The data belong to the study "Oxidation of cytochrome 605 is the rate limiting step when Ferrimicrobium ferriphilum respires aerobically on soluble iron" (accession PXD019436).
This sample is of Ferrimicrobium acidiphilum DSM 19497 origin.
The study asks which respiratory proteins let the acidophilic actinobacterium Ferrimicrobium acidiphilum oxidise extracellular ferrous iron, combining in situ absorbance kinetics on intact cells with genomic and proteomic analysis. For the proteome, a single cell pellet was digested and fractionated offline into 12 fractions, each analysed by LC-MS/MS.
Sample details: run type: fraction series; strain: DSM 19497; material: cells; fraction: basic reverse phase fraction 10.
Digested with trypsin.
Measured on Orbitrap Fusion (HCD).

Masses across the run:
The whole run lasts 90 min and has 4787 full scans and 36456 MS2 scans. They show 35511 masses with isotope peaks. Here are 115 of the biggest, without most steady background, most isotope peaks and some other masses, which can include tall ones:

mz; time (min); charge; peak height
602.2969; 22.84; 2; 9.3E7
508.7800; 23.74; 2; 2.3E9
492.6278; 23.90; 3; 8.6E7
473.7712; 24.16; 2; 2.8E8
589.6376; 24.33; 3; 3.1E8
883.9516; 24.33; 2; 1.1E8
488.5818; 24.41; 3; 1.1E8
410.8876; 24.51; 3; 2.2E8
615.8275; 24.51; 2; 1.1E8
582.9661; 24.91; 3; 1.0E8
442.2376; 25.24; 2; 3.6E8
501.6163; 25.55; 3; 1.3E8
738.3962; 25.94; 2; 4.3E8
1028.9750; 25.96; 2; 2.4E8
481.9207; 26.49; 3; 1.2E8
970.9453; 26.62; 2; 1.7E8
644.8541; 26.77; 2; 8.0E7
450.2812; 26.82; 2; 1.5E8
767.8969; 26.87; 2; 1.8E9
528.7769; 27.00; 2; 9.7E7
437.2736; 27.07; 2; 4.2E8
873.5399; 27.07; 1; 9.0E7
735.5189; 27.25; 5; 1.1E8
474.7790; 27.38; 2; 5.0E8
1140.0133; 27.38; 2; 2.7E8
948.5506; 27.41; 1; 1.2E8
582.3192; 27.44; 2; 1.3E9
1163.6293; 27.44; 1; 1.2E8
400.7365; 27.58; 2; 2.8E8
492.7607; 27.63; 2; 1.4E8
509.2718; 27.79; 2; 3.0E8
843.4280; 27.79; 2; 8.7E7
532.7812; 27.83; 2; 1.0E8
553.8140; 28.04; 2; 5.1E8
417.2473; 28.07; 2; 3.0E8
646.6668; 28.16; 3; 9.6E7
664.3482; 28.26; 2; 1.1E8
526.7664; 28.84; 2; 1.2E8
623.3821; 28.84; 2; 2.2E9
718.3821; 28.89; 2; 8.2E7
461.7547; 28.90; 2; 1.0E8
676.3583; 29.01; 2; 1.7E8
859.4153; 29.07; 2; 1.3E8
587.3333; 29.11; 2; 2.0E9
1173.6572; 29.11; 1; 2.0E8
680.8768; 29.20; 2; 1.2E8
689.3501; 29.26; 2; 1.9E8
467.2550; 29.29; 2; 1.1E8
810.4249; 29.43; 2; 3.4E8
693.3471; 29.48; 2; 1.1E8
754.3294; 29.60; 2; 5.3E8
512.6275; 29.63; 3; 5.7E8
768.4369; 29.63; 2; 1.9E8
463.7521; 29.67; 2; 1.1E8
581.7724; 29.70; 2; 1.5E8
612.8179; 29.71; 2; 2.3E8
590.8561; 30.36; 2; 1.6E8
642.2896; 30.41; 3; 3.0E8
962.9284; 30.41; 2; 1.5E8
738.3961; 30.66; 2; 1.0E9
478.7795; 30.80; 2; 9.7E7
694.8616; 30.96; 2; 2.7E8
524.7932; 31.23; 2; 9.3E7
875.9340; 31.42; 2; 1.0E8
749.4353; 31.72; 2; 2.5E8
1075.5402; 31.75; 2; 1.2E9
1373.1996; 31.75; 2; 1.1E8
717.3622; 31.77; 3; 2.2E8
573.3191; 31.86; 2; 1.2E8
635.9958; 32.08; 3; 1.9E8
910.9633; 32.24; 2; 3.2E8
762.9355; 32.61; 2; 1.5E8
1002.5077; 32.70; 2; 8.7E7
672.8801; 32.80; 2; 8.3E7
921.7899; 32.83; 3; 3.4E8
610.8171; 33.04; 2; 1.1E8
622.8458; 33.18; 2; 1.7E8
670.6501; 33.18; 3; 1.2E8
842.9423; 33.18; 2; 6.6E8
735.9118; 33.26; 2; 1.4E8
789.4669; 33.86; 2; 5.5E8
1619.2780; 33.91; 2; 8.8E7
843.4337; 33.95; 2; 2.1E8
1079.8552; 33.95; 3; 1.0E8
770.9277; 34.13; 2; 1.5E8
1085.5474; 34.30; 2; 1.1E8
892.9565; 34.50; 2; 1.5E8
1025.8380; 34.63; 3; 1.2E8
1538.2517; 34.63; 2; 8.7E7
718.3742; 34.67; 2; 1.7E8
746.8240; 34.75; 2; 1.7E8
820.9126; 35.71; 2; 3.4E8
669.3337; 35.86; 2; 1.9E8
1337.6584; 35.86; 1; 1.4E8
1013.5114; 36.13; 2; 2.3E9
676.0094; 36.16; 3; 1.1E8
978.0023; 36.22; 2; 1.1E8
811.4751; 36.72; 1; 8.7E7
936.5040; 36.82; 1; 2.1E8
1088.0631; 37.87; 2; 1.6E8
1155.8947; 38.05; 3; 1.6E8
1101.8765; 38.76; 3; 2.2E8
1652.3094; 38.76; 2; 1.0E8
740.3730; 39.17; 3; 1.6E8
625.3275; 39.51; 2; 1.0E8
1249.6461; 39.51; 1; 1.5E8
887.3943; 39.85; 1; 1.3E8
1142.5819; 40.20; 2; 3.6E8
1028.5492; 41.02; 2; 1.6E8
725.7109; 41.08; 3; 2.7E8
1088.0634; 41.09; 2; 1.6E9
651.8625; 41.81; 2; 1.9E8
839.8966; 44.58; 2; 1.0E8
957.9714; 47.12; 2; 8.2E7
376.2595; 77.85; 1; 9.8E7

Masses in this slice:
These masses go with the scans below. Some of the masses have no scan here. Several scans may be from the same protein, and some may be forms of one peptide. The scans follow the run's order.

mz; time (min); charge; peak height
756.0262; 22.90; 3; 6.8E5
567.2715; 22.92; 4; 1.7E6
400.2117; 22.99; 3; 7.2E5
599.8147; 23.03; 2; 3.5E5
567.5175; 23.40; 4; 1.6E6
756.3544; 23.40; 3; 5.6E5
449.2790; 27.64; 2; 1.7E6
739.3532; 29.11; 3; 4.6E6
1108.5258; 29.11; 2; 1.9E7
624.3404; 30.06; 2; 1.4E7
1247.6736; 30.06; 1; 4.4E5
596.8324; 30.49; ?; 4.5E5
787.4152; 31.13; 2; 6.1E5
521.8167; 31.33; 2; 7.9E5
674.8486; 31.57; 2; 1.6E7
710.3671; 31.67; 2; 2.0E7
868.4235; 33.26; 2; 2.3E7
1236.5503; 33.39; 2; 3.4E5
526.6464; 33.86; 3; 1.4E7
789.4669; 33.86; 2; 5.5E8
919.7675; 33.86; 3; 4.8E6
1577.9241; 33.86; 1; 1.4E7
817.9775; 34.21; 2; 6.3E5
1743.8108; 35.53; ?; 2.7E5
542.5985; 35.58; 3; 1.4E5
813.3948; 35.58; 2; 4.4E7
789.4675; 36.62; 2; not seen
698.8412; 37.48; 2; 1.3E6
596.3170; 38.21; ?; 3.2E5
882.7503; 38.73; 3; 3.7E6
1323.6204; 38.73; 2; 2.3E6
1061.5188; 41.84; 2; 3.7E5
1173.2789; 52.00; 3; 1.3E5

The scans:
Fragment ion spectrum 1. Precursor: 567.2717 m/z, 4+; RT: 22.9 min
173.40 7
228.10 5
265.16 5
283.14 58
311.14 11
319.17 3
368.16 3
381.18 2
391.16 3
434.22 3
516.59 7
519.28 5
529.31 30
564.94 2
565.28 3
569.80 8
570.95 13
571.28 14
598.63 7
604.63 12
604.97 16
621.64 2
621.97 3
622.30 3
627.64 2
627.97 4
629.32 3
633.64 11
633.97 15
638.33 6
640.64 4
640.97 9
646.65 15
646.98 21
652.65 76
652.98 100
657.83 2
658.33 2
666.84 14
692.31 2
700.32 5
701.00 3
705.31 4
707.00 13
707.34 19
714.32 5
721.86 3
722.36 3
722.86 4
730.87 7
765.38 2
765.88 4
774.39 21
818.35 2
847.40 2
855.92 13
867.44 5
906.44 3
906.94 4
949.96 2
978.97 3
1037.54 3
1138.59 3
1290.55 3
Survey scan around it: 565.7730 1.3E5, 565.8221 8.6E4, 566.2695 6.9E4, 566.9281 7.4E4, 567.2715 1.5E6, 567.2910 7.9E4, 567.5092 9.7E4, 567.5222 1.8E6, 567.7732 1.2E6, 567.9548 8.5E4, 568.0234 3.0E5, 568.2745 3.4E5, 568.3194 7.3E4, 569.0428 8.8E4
Peaks accounted for: y5++ 265.16, a2 283.14, b2 311.14, y3 319.17, b3 368.16, y9++ 434.22, y16+++ 516.59, y11++ 519.28, y5 529.31, y12++ 569.80, y17+++ 570.95, y17+++ isotope 571.28, y18+++ 604.63, y18+++ isotope 604.97, y13-H2O++ 629.32, y19+++ 633.64, y19+++ isotope 633.97, y13++ 638.33, y20+++ 652.65, y20+++ isotope 652.98, y14-H2O++ 657.83, y14-NH3++ 658.33, y14++ 666.84, b13++ 700.32, y21+++ 707.00, y21+++ isotope 707.34, y15-H2O++ 721.86, y15-NH3++ 722.36, y15-NH3++ isotope 722.86, y15++ 730.87, y16-H2O++ 765.38, y16++ 774.39, y17-NH3++ 847.40, y17++ 855.92, y9 867.44, y18++ 906.44, y18++ isotope 906.94, y19++ 949.96, y11 1037.54, y12 1138.59
Proposed sequence: FYGSTYSQGHTGLGGSHPISGR - firm

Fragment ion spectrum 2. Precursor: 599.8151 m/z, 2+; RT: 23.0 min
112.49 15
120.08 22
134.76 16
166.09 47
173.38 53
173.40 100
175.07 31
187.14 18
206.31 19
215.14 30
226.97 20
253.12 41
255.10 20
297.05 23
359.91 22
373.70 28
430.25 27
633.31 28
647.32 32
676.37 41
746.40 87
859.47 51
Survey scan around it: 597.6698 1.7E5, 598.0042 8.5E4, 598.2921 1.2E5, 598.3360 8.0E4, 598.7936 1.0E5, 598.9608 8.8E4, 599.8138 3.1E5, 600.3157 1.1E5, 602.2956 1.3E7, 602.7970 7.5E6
Peaks accounted for: immonium F 120.08, y1 166.09, internal SS 175.07, a2 187.14, b2 215.14, y2 253.12, b7++ 373.70, b8++ 430.25, b6 647.32, b7 746.40, b8 859.47
Proposed sequence: ITTGHHVISSF - firm

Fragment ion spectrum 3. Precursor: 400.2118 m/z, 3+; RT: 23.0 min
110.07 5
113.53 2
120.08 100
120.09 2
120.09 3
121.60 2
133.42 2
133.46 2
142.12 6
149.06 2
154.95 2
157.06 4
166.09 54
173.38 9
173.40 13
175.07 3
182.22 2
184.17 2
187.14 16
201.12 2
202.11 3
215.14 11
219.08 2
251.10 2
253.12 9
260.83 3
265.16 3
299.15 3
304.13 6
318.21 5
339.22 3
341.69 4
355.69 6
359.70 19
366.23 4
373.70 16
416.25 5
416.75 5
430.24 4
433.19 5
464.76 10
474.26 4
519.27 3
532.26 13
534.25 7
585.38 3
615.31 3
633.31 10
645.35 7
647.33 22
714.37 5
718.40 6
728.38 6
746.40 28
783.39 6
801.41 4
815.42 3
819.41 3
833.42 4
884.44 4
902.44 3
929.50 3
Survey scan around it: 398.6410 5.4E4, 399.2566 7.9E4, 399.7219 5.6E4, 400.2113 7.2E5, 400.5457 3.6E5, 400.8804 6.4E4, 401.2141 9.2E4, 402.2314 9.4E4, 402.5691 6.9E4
Same neutral mass as scan 2, in a different charge state and at about the same time. Shared peaks include scan 2's b2, b6, b7, b7++, b8++, y1 and y2.
Peaks accounted for: immonium H 110.07, immonium F 120.08, internal SS-H2O 157.06, y1 166.09, internal SS 175.07, a2 187.14, internal IS 201.12, b2 215.14, y2 253.12, b7++ 373.70, b8++ 430.24, internal TGHH 433.19, b9-H2O++ 464.76, b6 647.33, a7 718.40, b7-H2O 728.38, b7 746.40
Proposed sequence: ITTGHHVISSF - firm

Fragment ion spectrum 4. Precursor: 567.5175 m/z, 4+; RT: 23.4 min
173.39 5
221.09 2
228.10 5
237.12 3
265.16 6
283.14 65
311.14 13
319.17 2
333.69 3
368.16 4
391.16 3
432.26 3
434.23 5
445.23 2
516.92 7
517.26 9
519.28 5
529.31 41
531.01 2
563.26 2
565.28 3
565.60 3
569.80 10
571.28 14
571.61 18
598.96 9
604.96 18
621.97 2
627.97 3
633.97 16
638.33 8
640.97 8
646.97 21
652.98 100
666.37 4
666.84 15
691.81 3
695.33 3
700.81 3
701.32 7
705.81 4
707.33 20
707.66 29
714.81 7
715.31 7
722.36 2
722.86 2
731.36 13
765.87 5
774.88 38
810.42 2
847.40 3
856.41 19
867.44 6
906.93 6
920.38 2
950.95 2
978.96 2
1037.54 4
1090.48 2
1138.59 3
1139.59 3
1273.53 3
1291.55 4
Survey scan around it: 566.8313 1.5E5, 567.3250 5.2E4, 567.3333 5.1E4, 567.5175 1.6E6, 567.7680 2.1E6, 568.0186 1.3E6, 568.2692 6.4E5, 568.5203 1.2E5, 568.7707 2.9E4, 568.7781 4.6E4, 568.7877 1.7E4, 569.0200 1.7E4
Against scan 1, the neutral mass is about 0.98 Da heavier. Recurring here: scan 1's y9, y9++, y11, y11++, y12, y12++, y13++ and y14++. Moved by the same mass, divided by the ion's charge: scan 1's b13++ to 700.81, y15++ to 731.36, y16++ to 774.88, y16+++ to 516.92, y17++ to 856.41.
Peaks accounted for: internal YG 221.09, y5++ 265.16, a2 283.14, b2 311.14, y3 319.17, y6++ 333.69, b3 368.16, y4 432.26, y9++ 434.23, y16+++ 516.92, y16+++ isotope 517.26, y11++ 519.28, y5 529.31, parent-NH3++++ 563.26, y12++ 569.80, y17+++ 571.28, y17+++ isotope 571.61, y18+++ 604.96, y19+++ 633.97, y13++ 638.33, y20+++ 652.98, y6 666.37, y14++ 666.84, b13-H2O++ 691.81, b13++ 700.81, y21+++ 707.33, y21+++ isotope 707.66, y15-H2O++ 722.36, y15-H2O++ isotope 722.86, y15++ 731.36, y16-H2O++ 765.87, y16++ 774.88, y8 810.42, y17-H2O++ 847.40, y17++ 856.41, y9 867.44, y18++ 906.93, y20++ 978.96, y11 1037.54, y12 1138.59, y12 isotope 1139.59
Proposed sequence: FYGSTYSQ(deam)GHTGLGGSHPISGR - firm

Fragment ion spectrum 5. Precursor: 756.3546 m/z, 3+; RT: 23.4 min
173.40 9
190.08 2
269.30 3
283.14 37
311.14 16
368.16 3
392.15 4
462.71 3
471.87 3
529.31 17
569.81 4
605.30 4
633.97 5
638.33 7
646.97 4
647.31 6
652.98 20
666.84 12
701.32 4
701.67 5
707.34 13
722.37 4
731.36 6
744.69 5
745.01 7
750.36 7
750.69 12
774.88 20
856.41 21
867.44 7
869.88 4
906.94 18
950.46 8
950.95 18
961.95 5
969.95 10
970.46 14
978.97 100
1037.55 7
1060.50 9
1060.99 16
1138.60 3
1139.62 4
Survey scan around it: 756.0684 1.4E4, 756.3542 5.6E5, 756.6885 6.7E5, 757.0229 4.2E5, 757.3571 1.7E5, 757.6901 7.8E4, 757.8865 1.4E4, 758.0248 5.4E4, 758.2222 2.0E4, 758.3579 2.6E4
The same neutral mass as scan 4, at another charge and at about the same time. Recurring here: scan 4's y15++, y16++, y17++, y18++, y19+++, y20++, y20+++ and y21+++.
Peaks accounted for: a2 283.14, b2 311.14, b3 368.16, y5 529.31, y12++ 569.81, y19+++ 633.97, y13++ 638.33, y20+++ 652.98, y14++ 666.84, y21+++ 707.34, y15-H2O++ 722.37, y15++ 731.36, parent-H2O+++ 750.36, parent-NH3+++ 750.69, y16++ 774.88, y17++ 856.41, y9 867.44, b17++ 869.88, y18++ 906.94, y19++ 950.46, y19++ isotope 950.95, y20-H2O++ 969.95, y20-NH3++ 970.46, y20++ 978.97, y11 1037.55, y21++ 1060.50, y21++ isotope 1060.99, y12 1138.60
Proposed sequence: FYGSTYSQ(deam)GHTGLGGSHPISGR - firm

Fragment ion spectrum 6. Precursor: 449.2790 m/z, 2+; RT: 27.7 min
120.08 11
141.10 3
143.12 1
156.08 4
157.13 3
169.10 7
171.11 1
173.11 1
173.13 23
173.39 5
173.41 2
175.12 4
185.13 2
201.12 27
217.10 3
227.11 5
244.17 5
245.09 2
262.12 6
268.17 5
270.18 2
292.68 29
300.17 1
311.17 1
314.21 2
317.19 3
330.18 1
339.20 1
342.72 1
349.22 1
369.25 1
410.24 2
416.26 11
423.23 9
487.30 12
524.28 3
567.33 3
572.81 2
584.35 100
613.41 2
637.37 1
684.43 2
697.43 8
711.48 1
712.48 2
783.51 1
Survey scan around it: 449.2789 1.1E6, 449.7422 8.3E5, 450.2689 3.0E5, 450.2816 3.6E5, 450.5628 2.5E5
Peaks accounted for: internal PA-CO 141.10, internal AV-CO 143.12, internal PA 169.10, internal AV 171.11, a2 173.13, y1 175.12, b2 201.12, internal PAV 268.17, y6++ 292.68, y3-NH3 300.17, b3 314.21, y3 317.19, internal PAVA 339.20, y7++ 349.22, internal PAVAA 410.24, y4 416.26, y5 487.30, y6-NH3 567.33, y6 584.35, y7 697.43
Proposed sequence: SLIPAVAAR - firm

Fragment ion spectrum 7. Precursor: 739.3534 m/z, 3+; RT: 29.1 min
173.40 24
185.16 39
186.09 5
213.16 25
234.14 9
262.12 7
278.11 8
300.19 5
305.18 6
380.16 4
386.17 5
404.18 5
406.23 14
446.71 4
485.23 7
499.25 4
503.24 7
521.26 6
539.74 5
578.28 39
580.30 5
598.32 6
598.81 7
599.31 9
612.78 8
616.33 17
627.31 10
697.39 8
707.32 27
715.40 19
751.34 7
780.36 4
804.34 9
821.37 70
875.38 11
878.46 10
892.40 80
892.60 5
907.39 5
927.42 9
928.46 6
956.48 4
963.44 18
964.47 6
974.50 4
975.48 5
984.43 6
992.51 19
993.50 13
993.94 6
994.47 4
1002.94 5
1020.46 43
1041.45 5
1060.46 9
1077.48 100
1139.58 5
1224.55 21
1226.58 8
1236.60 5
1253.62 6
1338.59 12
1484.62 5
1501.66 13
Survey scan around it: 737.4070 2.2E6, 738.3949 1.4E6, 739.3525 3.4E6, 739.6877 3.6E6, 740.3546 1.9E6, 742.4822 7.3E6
Peaks accounted for: a2 185.16, internal AN 186.09, b2 213.16, y2 234.14, internal NF 262.12, internal YN 278.11, b3 300.19, y3 305.18, internal AANE 386.17, y4 406.23, y9++ 446.71, y5-H2O 503.24, y5 521.26, y6 578.28, b7-H2O 598.32, y13++ 612.78, b7 616.33, b8-H2O 697.39, y7 707.32, b8 715.40, y15++ 751.34, y8-NH3 804.34, y8 821.37, y9-NH3 875.38, b9 878.46, y9 892.40, y10 963.44, b10-H2O 974.50, b10-NH3 975.48, b10 992.51, y21-NH3++ 993.94, y11 1020.46, y12-NH3 1060.46, y12 1077.48, b11 1139.58, y13 1224.55, b13-NH3 1236.60, b13 1253.62, y14 1338.59, y15-NH3 1484.62, y15 1501.66
Proposed sequence: LVSSTGAVYNFGGAANEGDTASK - firm

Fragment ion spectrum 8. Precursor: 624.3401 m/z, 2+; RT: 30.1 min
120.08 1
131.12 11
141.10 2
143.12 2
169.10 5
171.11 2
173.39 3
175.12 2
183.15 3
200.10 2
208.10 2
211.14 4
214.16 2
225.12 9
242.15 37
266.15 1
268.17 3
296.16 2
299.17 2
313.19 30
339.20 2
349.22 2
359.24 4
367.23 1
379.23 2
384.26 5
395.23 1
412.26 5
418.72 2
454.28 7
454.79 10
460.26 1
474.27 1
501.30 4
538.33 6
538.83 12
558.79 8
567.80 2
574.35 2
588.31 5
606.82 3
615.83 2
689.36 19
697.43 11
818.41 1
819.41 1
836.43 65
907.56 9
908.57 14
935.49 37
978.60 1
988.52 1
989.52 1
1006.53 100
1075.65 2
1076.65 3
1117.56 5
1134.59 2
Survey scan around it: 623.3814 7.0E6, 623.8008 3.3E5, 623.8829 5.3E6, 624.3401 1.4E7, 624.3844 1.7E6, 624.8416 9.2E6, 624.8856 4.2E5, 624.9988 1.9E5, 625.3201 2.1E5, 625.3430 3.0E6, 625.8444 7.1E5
Peaks accounted for: immonium F 120.08, internal AV-CO 143.12, internal AV 171.11, y1 175.12, internal QA 200.10, a2 214.16, b2-NH3 225.12, b2 242.15, b3-NH3 296.16, internal QAV 299.17, b3 313.19, y3 359.24, a4 384.26, b4-NH3 395.23, b4 412.26, y7++ 418.72, y4 474.27, y10-H2O++ 558.79, y10++ 567.80, y5 588.31, parent-NH3++ 615.83, y6 689.36, y7-H2O 818.41, y7-NH3 819.41, y7 836.43, y8 935.49, y9-H2O 988.52, y9-H2O isotope 989.52, y9 1006.53, y10-NH3 1117.56, y10 1134.59
Proposed sequence: LQAVFTNDLAR - firm

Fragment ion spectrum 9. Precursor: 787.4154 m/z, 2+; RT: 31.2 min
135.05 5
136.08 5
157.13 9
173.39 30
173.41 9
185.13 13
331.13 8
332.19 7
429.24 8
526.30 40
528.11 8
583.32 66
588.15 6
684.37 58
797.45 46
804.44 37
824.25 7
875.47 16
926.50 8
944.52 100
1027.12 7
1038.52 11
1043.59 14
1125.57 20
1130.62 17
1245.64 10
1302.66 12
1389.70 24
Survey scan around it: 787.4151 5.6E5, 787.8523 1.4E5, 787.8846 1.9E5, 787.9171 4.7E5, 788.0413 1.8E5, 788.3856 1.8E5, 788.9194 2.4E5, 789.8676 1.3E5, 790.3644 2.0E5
Peaks accounted for: a2 157.13, b2 185.13, internal ASGD 331.13, y4 332.19, y5 429.24, y6 526.30, y7 583.32, y8 684.37, y9 797.45, y10-H2O 926.50, y10 944.52, y11 1043.59, y12 1130.62, y13 1245.64, y14 1302.66, y15 1389.70
Proposed sequence: LASGDSVFLTGPPGAGK - firm

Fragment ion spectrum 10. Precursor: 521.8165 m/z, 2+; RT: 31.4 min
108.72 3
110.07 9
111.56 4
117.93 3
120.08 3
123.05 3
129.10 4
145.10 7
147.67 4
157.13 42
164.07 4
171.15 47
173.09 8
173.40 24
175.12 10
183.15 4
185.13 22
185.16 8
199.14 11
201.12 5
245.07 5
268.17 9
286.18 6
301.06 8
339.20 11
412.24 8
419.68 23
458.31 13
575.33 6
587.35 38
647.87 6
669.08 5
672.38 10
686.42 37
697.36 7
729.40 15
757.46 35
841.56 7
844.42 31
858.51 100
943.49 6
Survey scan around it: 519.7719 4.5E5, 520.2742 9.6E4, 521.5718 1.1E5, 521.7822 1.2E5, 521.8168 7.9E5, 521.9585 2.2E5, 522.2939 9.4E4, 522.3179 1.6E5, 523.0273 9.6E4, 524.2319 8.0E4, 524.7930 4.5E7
Peaks accounted for: internal TA-CO 145.10, a2 157.13, internal TA 173.09, y1 175.12, b2 185.13, b3-H2O 268.17, b3 286.18, b4-H2O 339.20, y4 458.31, y5 587.35, y6 686.42, y7 757.46, y8 858.51
Proposed sequence: AITAVEALVR - firm

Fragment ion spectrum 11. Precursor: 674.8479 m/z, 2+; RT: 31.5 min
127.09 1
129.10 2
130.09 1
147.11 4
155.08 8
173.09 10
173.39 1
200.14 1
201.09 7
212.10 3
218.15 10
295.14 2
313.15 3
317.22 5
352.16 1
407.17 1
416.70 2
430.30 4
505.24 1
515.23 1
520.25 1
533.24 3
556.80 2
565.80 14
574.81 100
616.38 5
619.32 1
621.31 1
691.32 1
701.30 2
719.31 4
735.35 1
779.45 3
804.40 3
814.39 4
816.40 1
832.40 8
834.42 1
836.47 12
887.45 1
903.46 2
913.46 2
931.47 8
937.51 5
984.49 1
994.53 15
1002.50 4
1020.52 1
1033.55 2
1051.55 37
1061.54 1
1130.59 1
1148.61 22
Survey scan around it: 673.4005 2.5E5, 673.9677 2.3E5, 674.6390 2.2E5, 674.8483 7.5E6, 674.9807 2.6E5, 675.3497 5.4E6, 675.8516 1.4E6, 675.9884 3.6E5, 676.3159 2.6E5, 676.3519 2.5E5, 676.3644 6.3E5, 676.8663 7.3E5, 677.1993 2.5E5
Peaks accounted for: internal PG-CO 127.09, y1-H2O 129.10, y1-NH3 130.09, y1 147.11, internal PG 155.08, a2 173.09, y2-H2O 200.14, b2 201.09, internal PGG 212.10, y2 218.15, internal PGGT 313.15, y3 317.22, internal GYW 407.17, y4 430.30, internal GYWL 520.25, internal PGGTGY 533.24, y11-H2O++ 565.80, y11++ 574.81, y5 616.38, y6 779.45, y7 836.47, y8 937.51, y9 994.53, y10-H2O 1033.55, y10 1051.55, y11-H2O 1130.59, y11 1148.61
Proposed sequence: AEPGGTGYWLVAK - firm

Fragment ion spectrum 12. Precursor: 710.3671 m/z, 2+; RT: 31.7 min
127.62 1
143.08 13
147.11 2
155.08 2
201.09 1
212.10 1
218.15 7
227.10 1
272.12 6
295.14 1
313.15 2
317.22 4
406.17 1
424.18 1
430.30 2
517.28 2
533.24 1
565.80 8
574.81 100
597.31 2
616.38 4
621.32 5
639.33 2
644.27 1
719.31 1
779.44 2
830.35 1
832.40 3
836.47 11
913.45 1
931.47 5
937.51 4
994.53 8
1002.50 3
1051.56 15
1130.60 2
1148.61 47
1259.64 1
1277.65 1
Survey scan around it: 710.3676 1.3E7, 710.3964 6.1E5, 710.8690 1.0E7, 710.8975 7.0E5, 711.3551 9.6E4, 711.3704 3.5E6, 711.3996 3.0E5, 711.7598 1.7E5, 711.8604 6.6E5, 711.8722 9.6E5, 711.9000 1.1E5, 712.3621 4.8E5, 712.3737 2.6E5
Relative to scan 11, this peptide measures about 71.04 Da heavier. Shared peaks include that scan's y5, y6, y7, y8, y9, y10, y11 and y11++. Moved by the same mass: scan 11's b2 to 272.12 (b3 here).
Peaks accounted for: b2 143.08, y1 147.11, internal PG 155.08, internal AE 201.09, internal PGG 212.10, y2 218.15, internal EP 227.10, b3 272.12, internal PGGT 313.15, y3 317.22, y4 430.30, y10-H2O++ 517.28, internal PGGTGY 533.24, y11-H2O++ 565.80, y11++ 574.81, y5 616.38, y12++ 639.33, y6 779.44, y7 836.47, y8 937.51, y9 994.53, y10 1051.56, y11-H2O 1130.60, y11 1148.61, y12-H2O 1259.64, y12 1277.65
Proposed sequence: AAEPGGTGYWLVAK - firm

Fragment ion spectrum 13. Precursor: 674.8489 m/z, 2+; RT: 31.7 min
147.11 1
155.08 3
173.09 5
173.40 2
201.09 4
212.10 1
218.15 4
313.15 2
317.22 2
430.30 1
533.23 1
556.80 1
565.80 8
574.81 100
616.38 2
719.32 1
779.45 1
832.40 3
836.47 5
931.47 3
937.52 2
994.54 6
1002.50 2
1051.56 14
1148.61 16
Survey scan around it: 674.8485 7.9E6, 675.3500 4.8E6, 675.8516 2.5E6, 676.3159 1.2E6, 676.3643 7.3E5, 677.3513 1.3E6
The same precursor as scan 11 and at about the same time. Shared peaks include that scan's y5, y6, y7, y8, y9, y10, y11 and y11++.
Peaks accounted for: y1 147.11, internal PG 155.08, a2 173.09, b2 201.09, internal PGG 212.10, y2 218.15, internal PGGT 313.15, y3 317.22, y4 430.30, internal PGGTGY 533.23, y11-H2O++ 565.80, y11++ 574.81, y5 616.38, y6 779.45, y7 836.47, y8 937.52, y9 994.54, y10 1051.56, y11 1148.61
Proposed sequence: AEPGGTGYWLVAK - firm

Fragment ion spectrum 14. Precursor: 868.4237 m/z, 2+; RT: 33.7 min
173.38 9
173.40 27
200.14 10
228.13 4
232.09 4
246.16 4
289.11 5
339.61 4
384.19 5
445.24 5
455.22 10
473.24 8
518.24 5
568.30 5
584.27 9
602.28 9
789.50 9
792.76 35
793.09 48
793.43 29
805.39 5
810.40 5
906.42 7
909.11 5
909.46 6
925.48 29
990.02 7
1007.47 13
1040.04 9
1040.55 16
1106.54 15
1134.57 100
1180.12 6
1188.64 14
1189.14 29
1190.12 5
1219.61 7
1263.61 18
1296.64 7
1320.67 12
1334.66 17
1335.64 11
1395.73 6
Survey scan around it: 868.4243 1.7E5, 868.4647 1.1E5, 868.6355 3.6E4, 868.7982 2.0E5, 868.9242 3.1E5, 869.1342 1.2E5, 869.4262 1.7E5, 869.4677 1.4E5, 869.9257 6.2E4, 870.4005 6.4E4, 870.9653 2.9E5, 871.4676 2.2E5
Peaks accounted for: internal GAV 228.13, b4 289.11, b5-H2O 384.19, a6 445.24, b6-H2O 455.22, b6 473.24, b7-H2O 584.27, b7 602.28, y6 810.40, y7 909.46, y10 1134.57, y11 1263.61, y12 1334.66
Proposed sequence: SGGSLAEPGAVSWQFSR - good

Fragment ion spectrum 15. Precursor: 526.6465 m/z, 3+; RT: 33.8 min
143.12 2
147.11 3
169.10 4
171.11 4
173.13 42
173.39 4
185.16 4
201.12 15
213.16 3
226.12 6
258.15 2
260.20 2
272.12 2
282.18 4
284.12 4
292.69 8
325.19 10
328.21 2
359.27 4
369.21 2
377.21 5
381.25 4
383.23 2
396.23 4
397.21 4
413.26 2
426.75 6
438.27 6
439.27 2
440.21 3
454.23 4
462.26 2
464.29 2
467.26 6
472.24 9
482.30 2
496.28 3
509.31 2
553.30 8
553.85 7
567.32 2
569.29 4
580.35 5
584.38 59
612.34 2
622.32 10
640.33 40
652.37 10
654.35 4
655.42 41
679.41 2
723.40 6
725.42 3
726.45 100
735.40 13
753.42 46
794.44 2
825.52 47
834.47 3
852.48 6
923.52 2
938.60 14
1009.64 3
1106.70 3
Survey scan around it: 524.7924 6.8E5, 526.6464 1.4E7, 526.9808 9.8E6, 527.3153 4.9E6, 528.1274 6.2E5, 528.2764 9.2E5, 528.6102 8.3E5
Peaks accounted for: internal VA-CO 143.12, y1 147.11, internal PA 169.10, internal VA 171.11, a2 173.13, internal LV-CO 185.16, b2 201.12, internal LV 213.16, internal PQ 226.12, b3 258.15, y2 260.20, internal GVD 272.12, internal PAL 282.18, internal DPA 284.12, y5++ 292.69, internal PQV 325.19, y6++ 328.21, y3 359.27, internal PALV 381.25, internal APQV 396.23, internal DPAL 397.21, y8++ 413.26, internal PQVI 438.27, b5-H2O 454.23, b5 472.24, y11++ 553.85, b6 569.29, y5 584.38, a7 612.34, b7-H2O 622.32, b7 640.33, y6 655.42, a8 725.42, y7 726.45, b8-H2O 735.40, b8 753.42, y8 825.52, b9-H2O 834.47, b9 852.48, b10 923.52, y9 938.60, y10 1009.64, y11 1106.70
Proposed sequence: TVGVDPALVAAPQVIK - firm

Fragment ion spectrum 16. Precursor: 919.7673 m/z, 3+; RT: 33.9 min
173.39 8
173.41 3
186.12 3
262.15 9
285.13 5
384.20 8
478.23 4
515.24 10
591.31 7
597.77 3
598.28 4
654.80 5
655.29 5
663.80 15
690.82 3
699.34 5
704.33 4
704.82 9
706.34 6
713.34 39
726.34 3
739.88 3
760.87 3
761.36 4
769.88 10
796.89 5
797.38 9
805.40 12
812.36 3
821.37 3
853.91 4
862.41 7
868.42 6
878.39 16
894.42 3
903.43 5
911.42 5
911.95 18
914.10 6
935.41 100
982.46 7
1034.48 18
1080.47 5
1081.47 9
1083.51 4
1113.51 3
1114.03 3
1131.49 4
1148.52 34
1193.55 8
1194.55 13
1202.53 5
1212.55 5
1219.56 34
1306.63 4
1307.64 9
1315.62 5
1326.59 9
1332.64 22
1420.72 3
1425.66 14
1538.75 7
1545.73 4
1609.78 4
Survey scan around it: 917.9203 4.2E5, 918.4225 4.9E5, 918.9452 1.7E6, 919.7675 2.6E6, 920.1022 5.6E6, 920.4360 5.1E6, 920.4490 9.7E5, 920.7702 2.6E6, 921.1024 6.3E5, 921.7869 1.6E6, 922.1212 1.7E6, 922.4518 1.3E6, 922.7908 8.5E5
Peaks accounted for: y2 262.15, b2 285.13, b3 384.20, y4 478.23, b4 515.24, y5 591.31, b11-H2O++ 597.77, b11-H2O++ isotope 598.28, b12++ 663.80, b13-H2O++ 704.33, b13-NH3++ 704.82, y6 706.34, b13++ 713.34, b6 726.34, b14-H2O++ 760.87, b14-NH3++ 761.36, b14++ 769.88, b7 797.38, b15++ 805.40, y7 821.37, b16-NH3++ 853.91, b16++ 862.41, b8 868.42, y8 878.39, b17-NH3++ 903.43, b17++ 911.95, parent-NH3+++ 914.10, y9 935.41, b9 982.46, y10 1034.48, b10 1083.51, y11-NH3 1131.49, y11 1148.52, y12-NH3 1202.53, b11 1212.55, y12 1219.56, y13-NH3 1315.62, b12 1326.59, y13 1332.64, b13 1425.66, b14 1538.75, b15 1609.78
Proposed sequence: FHVMPNAANTENVLANVGGDDITDSR - firm

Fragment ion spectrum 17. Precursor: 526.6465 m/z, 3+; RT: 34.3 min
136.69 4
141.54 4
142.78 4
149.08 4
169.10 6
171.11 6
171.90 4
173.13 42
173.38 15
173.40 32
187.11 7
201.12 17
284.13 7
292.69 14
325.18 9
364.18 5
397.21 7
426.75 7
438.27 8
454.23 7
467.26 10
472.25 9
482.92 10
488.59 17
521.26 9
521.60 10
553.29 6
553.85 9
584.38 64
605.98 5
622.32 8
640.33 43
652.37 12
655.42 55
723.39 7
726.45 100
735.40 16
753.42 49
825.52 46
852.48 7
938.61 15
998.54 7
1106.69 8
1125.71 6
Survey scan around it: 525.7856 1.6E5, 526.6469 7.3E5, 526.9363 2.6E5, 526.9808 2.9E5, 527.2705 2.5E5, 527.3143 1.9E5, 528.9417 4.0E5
The same precursor as scan 15 and at about the same time. The peaks in common include scan 15's y5, y5++, y6, y7, y8, y9, y11 and y11++.
Peaks accounted for: internal PA 169.10, internal VA 171.11, a2 173.13, b2 201.12, internal DPA 284.13, y5++ 292.69, internal DPAL 397.21, internal PQVI 438.27, b5-H2O 454.23, b5 472.25, y11++ 553.85, y5 584.38, b7-H2O 622.32, b7 640.33, y6 655.42, y7 726.45, b8-H2O 735.40, b8 753.42, y8 825.52, b9 852.48, y9 938.61, y11 1106.69
Proposed sequence: TVGVDPALVAAPQVIK - good

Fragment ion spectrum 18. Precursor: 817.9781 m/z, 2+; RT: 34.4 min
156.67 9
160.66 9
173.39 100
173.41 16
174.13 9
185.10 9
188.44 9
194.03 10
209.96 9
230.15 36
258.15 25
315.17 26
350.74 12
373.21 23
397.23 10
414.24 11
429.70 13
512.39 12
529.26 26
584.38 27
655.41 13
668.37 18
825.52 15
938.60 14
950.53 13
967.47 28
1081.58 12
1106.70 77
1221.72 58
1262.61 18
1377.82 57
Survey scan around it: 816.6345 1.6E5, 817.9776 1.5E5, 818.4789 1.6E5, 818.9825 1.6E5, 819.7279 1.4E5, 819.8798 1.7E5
Peaks accounted for: a2 230.15, b2 258.15, b3 315.17, b4 414.24, b5 529.26, y5 584.38, y6 655.41, y8 825.52, y9 938.60, y11 1106.70, y12 1221.72, y14 1377.82
Proposed sequence: (cam)-TVGVDPALVAAPQVIK - tentative

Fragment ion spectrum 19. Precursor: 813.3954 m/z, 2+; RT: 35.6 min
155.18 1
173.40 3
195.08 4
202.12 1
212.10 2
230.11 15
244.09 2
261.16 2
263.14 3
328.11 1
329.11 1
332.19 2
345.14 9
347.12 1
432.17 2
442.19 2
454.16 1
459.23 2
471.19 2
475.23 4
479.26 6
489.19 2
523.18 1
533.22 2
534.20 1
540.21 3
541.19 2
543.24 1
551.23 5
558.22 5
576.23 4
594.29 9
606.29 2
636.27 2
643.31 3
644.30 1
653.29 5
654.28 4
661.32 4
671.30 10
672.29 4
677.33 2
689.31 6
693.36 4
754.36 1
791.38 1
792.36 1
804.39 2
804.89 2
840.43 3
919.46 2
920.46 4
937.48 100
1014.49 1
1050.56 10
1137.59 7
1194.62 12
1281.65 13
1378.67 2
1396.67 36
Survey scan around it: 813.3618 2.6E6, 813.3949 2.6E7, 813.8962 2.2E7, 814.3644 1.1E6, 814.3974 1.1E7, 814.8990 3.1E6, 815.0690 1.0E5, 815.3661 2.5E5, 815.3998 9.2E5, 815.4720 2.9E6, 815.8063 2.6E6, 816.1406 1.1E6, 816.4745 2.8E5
Peaks accounted for: a2 202.12, b2-H2O 212.10, b2 230.11, internal QD 244.09, y2 261.16, b3-NH3 328.11, y3 332.19, b3 345.14, internal DSGS 347.12, b4 432.17, internal PFVD 459.23, b5-H2O 471.19, y4 479.26, b5 489.19, b6-H2O 558.22, b6 576.23, y5 594.29, internal PFVDF 606.29, a7 661.32, b7-H2O 671.30, internal PFVDFA 677.33, b7 689.31, y6 693.36, y14-NH3++ 754.36, parent-H2O++ 804.39, parent-NH3++ 804.89, y7 840.43, y8-H2O 919.46, y8-NH3 920.46, y8 937.48, b10-H2O 1014.49, y9 1050.56, y10 1137.59, y11 1194.62, y12 1281.65, y13-H2O 1378.67, y13 1396.67
Proposed sequence: TQDSGSIPFVDFANK - firm

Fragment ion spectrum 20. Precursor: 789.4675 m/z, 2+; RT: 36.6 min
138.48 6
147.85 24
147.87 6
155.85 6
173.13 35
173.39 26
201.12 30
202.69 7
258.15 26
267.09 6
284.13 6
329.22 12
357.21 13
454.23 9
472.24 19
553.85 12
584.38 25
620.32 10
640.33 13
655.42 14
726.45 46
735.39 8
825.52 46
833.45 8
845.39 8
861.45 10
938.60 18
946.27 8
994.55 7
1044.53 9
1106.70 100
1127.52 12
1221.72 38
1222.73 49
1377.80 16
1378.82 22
The same neutral mass as scan 15, in a different charge state, but 3 min later. The peaks in common include that scan's b7, y5, y6, y7, y8, y9, y11 and y11++.
Peaks accounted for: a2 173.13, b2 201.12, b3 258.15, internal DPA 284.13, a4 329.22, b4 357.21, b5-H2O 454.23, b5 472.24, y11++ 553.85, y5 584.38, b7 640.33, y6 655.42, y7 726.45, y8 825.52, y9 938.60, b11 994.55, y11 1106.70, y12 1221.72, y12 isotope 1222.73, y14 1377.80, y14 isotope 1378.82
Proposed sequence: TVGVDPALVAAPQVIK - firm

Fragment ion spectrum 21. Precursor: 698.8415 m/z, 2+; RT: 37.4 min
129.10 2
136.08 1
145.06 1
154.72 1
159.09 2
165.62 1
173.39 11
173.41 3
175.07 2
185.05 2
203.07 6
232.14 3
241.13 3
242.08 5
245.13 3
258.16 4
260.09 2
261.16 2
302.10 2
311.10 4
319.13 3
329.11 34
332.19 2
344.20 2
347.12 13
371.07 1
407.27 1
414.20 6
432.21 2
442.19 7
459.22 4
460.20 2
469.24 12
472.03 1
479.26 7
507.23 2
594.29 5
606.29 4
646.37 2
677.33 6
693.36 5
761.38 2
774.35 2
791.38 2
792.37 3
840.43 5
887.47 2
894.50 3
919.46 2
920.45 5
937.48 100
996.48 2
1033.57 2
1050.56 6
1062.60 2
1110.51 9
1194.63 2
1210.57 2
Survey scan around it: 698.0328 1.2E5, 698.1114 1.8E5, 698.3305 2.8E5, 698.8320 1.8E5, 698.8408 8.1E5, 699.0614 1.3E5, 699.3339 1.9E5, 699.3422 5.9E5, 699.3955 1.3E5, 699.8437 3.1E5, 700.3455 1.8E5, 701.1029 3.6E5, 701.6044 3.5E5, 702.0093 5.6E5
Against scan 19, this peptide measures about 229.11 Da lighter. The peaks in common include that scan's y3, y4, y5, y6, y7, y8, y9 and y11. Shifted by that mass: scan 19's b4 to 203.07 (b2 here), b5 to 260.09 (b3 here), b6 to 347.12 (b4 here), b7 to 460.20 (b5 here).
Peaks accounted for: y1-H2O 129.10, internal SG 145.06, a2 175.07, b2-H2O 185.05, b2 203.07, b3-H2O 242.08, internal PF 245.13, b3 260.09, y2 261.16, a4 319.13, b4-H2O 329.11, y3 332.19, internal PFV 344.20, b4 347.12, a5 432.21, b5-H2O 442.19, internal PFVD 459.22, b5 460.20, y8++ 469.24, y4 479.26, y5 594.29, internal PFVDF 606.29, internal PFVDFA 677.33, y6 693.36, y7 840.43, y8-H2O 919.46, y8-NH3 920.45, y8 937.48, y9 1050.56, y11 1194.63
Proposed sequence: DSGSIPFVDFANK - firm

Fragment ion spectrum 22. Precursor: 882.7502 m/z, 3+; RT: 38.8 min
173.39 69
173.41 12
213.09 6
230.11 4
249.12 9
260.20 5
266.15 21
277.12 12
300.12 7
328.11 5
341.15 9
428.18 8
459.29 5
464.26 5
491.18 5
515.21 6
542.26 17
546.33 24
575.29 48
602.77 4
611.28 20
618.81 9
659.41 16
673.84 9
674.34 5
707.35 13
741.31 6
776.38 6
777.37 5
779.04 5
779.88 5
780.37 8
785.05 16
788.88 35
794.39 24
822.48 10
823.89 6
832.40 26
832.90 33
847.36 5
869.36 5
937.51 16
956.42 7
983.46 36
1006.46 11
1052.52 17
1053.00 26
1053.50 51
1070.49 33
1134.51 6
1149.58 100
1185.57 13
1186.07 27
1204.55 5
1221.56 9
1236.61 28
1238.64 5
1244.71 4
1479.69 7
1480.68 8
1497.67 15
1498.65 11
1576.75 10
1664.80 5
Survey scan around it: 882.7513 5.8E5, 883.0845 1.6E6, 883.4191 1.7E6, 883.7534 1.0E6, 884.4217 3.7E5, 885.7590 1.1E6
Peaks accounted for: internal PD 213.09, a2 249.12, y2 260.20, internal PPA 266.15, b2 277.12, internal SPD 300.12, internal PDD 328.11, internal PDQ 341.15, internal SPDQ 428.18, y4 459.29, internal PDDY 491.18, b5 542.26, y5 546.33, y10++ 575.29, y11++ 618.81, y6 659.41, y12-H2O++ 673.84, y14-H2O++ 779.88, y14-NH3++ 780.37, y14++ 788.88, y7 822.48, y15-NH3++ 823.89, y15++ 832.40, y15++ isotope 832.90, y8 937.51, b9 983.46, y9 1052.52, y19++ 1053.00, y19++ isotope 1053.50, b10 1070.49, y10 1149.58, y22++ 1185.57, y22++ isotope 1186.07, y11 1236.61, y13 1479.69, b14 1497.67, y14 1576.75
Proposed sequence: FEPPAPTGWSPDQSPDDYISAQLK - firm

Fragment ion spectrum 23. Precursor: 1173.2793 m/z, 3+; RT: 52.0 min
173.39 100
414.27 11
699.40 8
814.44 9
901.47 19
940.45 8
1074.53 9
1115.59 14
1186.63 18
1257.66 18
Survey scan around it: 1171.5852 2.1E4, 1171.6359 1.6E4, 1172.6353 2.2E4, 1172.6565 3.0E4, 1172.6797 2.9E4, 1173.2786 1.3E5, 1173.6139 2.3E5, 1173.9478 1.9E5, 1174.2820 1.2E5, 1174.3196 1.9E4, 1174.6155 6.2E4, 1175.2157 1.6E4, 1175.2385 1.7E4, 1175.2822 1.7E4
Peaks accounted for: y4 414.27, y7 699.40, y8 814.44, y9 901.47, b9 940.45, y11 1115.59, y12 1186.63, y13 1257.66
Proposed sequence: FVIDGASYSPQVLAGLNWQTIAATLSDPTSPVAK - tentative

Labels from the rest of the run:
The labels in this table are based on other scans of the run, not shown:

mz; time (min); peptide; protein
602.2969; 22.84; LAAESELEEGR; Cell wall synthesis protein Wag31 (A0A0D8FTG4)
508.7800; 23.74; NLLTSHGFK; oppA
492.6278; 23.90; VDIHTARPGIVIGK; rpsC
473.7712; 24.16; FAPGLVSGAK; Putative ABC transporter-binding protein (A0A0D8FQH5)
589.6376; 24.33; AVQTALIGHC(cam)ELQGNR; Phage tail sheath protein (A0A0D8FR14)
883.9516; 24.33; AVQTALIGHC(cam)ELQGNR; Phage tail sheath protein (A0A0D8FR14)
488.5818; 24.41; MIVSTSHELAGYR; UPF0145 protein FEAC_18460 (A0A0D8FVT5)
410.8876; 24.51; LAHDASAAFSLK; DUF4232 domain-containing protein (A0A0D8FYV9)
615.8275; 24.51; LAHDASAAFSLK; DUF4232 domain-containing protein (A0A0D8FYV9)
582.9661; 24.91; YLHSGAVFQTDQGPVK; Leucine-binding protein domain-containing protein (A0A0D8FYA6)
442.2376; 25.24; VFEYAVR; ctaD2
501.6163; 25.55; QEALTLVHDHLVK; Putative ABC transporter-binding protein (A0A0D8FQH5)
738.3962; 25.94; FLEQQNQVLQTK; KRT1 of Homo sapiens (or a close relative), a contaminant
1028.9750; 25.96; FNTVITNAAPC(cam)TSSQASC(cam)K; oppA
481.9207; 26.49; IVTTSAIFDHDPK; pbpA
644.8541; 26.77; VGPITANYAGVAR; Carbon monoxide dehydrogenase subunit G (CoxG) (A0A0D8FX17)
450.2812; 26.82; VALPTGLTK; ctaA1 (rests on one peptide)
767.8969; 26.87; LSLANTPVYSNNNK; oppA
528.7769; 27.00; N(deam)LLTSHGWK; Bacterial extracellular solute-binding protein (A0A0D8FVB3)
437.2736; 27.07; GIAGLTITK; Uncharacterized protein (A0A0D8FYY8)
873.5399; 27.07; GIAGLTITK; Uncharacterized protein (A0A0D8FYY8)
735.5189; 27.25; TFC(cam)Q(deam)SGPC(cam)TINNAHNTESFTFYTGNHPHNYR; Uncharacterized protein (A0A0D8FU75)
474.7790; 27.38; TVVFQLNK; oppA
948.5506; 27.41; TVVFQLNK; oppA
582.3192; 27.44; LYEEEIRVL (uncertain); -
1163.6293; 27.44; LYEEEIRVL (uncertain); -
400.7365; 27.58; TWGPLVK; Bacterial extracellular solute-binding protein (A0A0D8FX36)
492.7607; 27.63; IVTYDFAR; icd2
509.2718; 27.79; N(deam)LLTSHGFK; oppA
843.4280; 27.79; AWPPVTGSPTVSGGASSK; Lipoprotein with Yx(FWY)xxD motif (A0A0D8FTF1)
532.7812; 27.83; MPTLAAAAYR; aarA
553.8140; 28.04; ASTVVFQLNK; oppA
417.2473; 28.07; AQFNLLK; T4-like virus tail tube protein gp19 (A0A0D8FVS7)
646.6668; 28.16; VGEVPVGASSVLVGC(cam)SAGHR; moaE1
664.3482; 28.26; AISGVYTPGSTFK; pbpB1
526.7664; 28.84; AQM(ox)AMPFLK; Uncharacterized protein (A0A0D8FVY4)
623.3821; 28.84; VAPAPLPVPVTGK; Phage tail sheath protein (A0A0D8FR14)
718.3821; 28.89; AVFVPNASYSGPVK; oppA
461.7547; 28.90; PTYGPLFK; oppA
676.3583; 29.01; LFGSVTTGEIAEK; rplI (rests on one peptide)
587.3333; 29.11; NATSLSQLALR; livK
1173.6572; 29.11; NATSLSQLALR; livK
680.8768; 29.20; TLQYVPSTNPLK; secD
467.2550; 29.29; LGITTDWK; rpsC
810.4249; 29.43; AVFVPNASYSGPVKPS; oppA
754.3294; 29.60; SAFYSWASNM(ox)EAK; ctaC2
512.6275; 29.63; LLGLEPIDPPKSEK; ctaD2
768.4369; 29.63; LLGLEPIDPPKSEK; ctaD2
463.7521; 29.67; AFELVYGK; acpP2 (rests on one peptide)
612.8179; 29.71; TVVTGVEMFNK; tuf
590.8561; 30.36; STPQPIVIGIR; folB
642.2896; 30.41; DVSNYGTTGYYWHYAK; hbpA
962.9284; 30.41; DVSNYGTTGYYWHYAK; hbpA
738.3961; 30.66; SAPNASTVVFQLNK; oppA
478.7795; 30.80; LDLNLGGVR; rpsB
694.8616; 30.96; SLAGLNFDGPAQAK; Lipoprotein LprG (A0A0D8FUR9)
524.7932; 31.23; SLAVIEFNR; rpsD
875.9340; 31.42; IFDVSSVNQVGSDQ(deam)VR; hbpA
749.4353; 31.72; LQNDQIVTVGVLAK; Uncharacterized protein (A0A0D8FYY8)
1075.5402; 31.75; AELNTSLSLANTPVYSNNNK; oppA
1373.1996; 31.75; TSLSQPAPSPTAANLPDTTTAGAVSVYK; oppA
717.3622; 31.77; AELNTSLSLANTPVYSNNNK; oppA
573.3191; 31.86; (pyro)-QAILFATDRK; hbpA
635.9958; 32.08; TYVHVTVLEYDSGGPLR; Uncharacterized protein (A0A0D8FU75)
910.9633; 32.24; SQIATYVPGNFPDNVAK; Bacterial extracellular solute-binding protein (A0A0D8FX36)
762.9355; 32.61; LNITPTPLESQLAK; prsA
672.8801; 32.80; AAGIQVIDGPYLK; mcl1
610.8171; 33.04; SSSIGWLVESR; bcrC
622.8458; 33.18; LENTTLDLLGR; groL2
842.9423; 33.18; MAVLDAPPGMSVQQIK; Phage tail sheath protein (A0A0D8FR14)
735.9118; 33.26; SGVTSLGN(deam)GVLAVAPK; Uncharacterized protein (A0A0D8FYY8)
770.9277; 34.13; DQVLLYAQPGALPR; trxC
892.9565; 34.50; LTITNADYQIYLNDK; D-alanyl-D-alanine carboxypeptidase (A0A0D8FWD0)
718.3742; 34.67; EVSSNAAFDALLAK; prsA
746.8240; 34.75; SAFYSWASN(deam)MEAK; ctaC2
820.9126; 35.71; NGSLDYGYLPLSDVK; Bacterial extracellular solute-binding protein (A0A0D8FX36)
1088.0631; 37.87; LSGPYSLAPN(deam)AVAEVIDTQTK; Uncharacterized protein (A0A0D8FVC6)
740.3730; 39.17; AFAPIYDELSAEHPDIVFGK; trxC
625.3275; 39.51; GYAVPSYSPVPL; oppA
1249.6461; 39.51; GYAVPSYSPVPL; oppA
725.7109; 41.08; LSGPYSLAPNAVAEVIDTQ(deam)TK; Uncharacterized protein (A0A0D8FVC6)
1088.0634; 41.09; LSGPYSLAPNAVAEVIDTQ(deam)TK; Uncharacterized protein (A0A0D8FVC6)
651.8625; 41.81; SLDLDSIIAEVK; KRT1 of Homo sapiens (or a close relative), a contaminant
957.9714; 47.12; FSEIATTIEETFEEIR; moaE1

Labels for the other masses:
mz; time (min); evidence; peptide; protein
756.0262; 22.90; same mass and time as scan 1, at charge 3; FYGSTYSQGHTGLGGSHPISGR; SCP domain-containing protein (A0A0D8FR53)
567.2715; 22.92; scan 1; FYGSTYSQGHTGLGGSHPISGR; SCP domain-containing protein (A0A0D8FR53)
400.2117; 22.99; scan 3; ITTGHHVISSF; ptpA3
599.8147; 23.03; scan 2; ITTGHHVISSF; ptpA3
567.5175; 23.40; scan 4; FYGSTYSQ(deam)GHTGLGGSHPISGR; SCP domain-containing protein (A0A0D8FR53)
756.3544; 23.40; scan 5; FYGSTYSQ(deam)GHTGLGGSHPISGR; SCP domain-containing protein (A0A0D8FR53)
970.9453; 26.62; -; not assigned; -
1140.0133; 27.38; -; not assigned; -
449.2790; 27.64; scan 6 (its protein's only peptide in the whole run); SLIPAVAAR; trpS (rests on one peptide)
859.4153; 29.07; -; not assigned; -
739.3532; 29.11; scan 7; LVSSTGAVYNFGGAANEGDTASK; SCP domain-containing protein (A0A0D8FR53)
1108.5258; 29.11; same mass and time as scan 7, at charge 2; LVSSTGAVYNFGGAANEGDTASK; SCP domain-containing protein (A0A0D8FR53)
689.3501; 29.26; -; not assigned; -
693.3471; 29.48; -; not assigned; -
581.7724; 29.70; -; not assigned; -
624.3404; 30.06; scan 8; LQAVFTNDLAR; gcvT
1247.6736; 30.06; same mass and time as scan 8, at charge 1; LQAVFTNDLAR; gcvT
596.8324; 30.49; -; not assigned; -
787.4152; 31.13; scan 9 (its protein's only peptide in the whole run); LASGDSVFLTGPPGAGK; recD2 (rests on one peptide)
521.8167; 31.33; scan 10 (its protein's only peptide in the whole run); AITAVEALVR; gmr4 (rests on one peptide)
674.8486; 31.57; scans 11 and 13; AEPGGTGYWLVAK; SCP domain-containing protein (A0A0D8FR53)
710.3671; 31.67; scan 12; AAEPGGTGYWLVAK; SCP domain-containing protein (A0A0D8FR53)
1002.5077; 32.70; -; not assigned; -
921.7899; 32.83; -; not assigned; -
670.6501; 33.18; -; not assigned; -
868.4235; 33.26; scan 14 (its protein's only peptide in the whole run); SGGSLAEPGAVSWQFSR; Probable transcriptional regulatory protein FEAC_02710 (A0A0D8FY58) (rests on one peptide)
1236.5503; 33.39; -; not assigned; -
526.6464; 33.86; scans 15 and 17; TVGVDPALVAAPQVIK; DUF929 domain-containing protein (A0A0D8FV04)
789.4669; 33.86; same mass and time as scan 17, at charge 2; TVGVDPALVAAPQVIK; DUF929 domain-containing protein (A0A0D8FV04)
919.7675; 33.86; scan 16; FHVMPNAANTENVLANVGGDDITDSR; gcvT
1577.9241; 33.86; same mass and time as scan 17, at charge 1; TVGVDPALVAAPQVIK; DUF929 domain-containing protein (A0A0D8FV04)
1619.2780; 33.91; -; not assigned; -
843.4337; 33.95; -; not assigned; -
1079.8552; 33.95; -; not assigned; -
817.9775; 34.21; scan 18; (cam)-TVGVDPALVAAPQVIK (only a guess); DUF929 domain-containing protein (A0A0D8FV04), if the peptide is right
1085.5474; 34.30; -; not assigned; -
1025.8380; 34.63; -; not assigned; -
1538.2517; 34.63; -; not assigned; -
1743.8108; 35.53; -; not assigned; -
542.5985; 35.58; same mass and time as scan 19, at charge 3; TQDSGSIPFVDFANK; DUF929 domain-containing protein (A0A0D8FV04)
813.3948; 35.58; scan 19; TQDSGSIPFVDFANK; DUF929 domain-containing protein (A0A0D8FV04)
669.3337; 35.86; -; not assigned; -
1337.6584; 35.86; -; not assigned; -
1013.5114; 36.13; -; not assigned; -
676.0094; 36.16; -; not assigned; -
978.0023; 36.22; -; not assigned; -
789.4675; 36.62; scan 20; TVGVDPALVAAPQVIK; DUF929 domain-containing protein (A0A0D8FV04)
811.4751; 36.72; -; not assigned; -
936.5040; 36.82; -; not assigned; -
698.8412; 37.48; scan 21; DSGSIPFVDFANK; DUF929 domain-containing protein (A0A0D8FV04)
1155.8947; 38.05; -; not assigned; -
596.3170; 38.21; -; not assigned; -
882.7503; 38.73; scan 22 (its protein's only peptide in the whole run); FEPPAPTGWSPDQSPDDYISAQLK; paiB (rests on one peptide)
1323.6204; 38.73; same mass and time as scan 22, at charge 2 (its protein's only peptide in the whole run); FEPPAPTGWSPDQSPDDYISAQLK; paiB (rests on one peptide)
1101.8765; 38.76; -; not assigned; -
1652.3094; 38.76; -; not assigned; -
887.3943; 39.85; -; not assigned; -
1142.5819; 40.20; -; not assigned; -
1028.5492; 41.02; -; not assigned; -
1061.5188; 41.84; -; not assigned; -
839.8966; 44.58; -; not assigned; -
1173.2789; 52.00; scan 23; FVIDGASYSPQVLAGLNWQTIAATLSDPTSPVAK (uncertain); DUF929 domain-containing protein (A0A0D8FV04), if the peptide is right
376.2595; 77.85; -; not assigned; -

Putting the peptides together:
- Scans 1, 4, 5, 7, 11, 12 and 13: 4 peptides of SCP domain-containing protein (FEAC_26540, A0A0D8FR53). These scans cover residues 110-123, 237-258 and 273-295 of its 618 residues.
- Scans 8 and 16: 2 peptides of aminomethyltransferase (gcvT, A0A0D8FXL8). These scans cover residues 67-77 and 109-134 of its 346 residues.
- Scans 15, 17, 19, 20 and 21: 3 peptides of DUF929 domain-containing protein (FEAC_12650, A0A0D8FV04). These scans cover residues 69-84 and 195-209 of its 280 residues. Scans 18 and 23 may belong here too.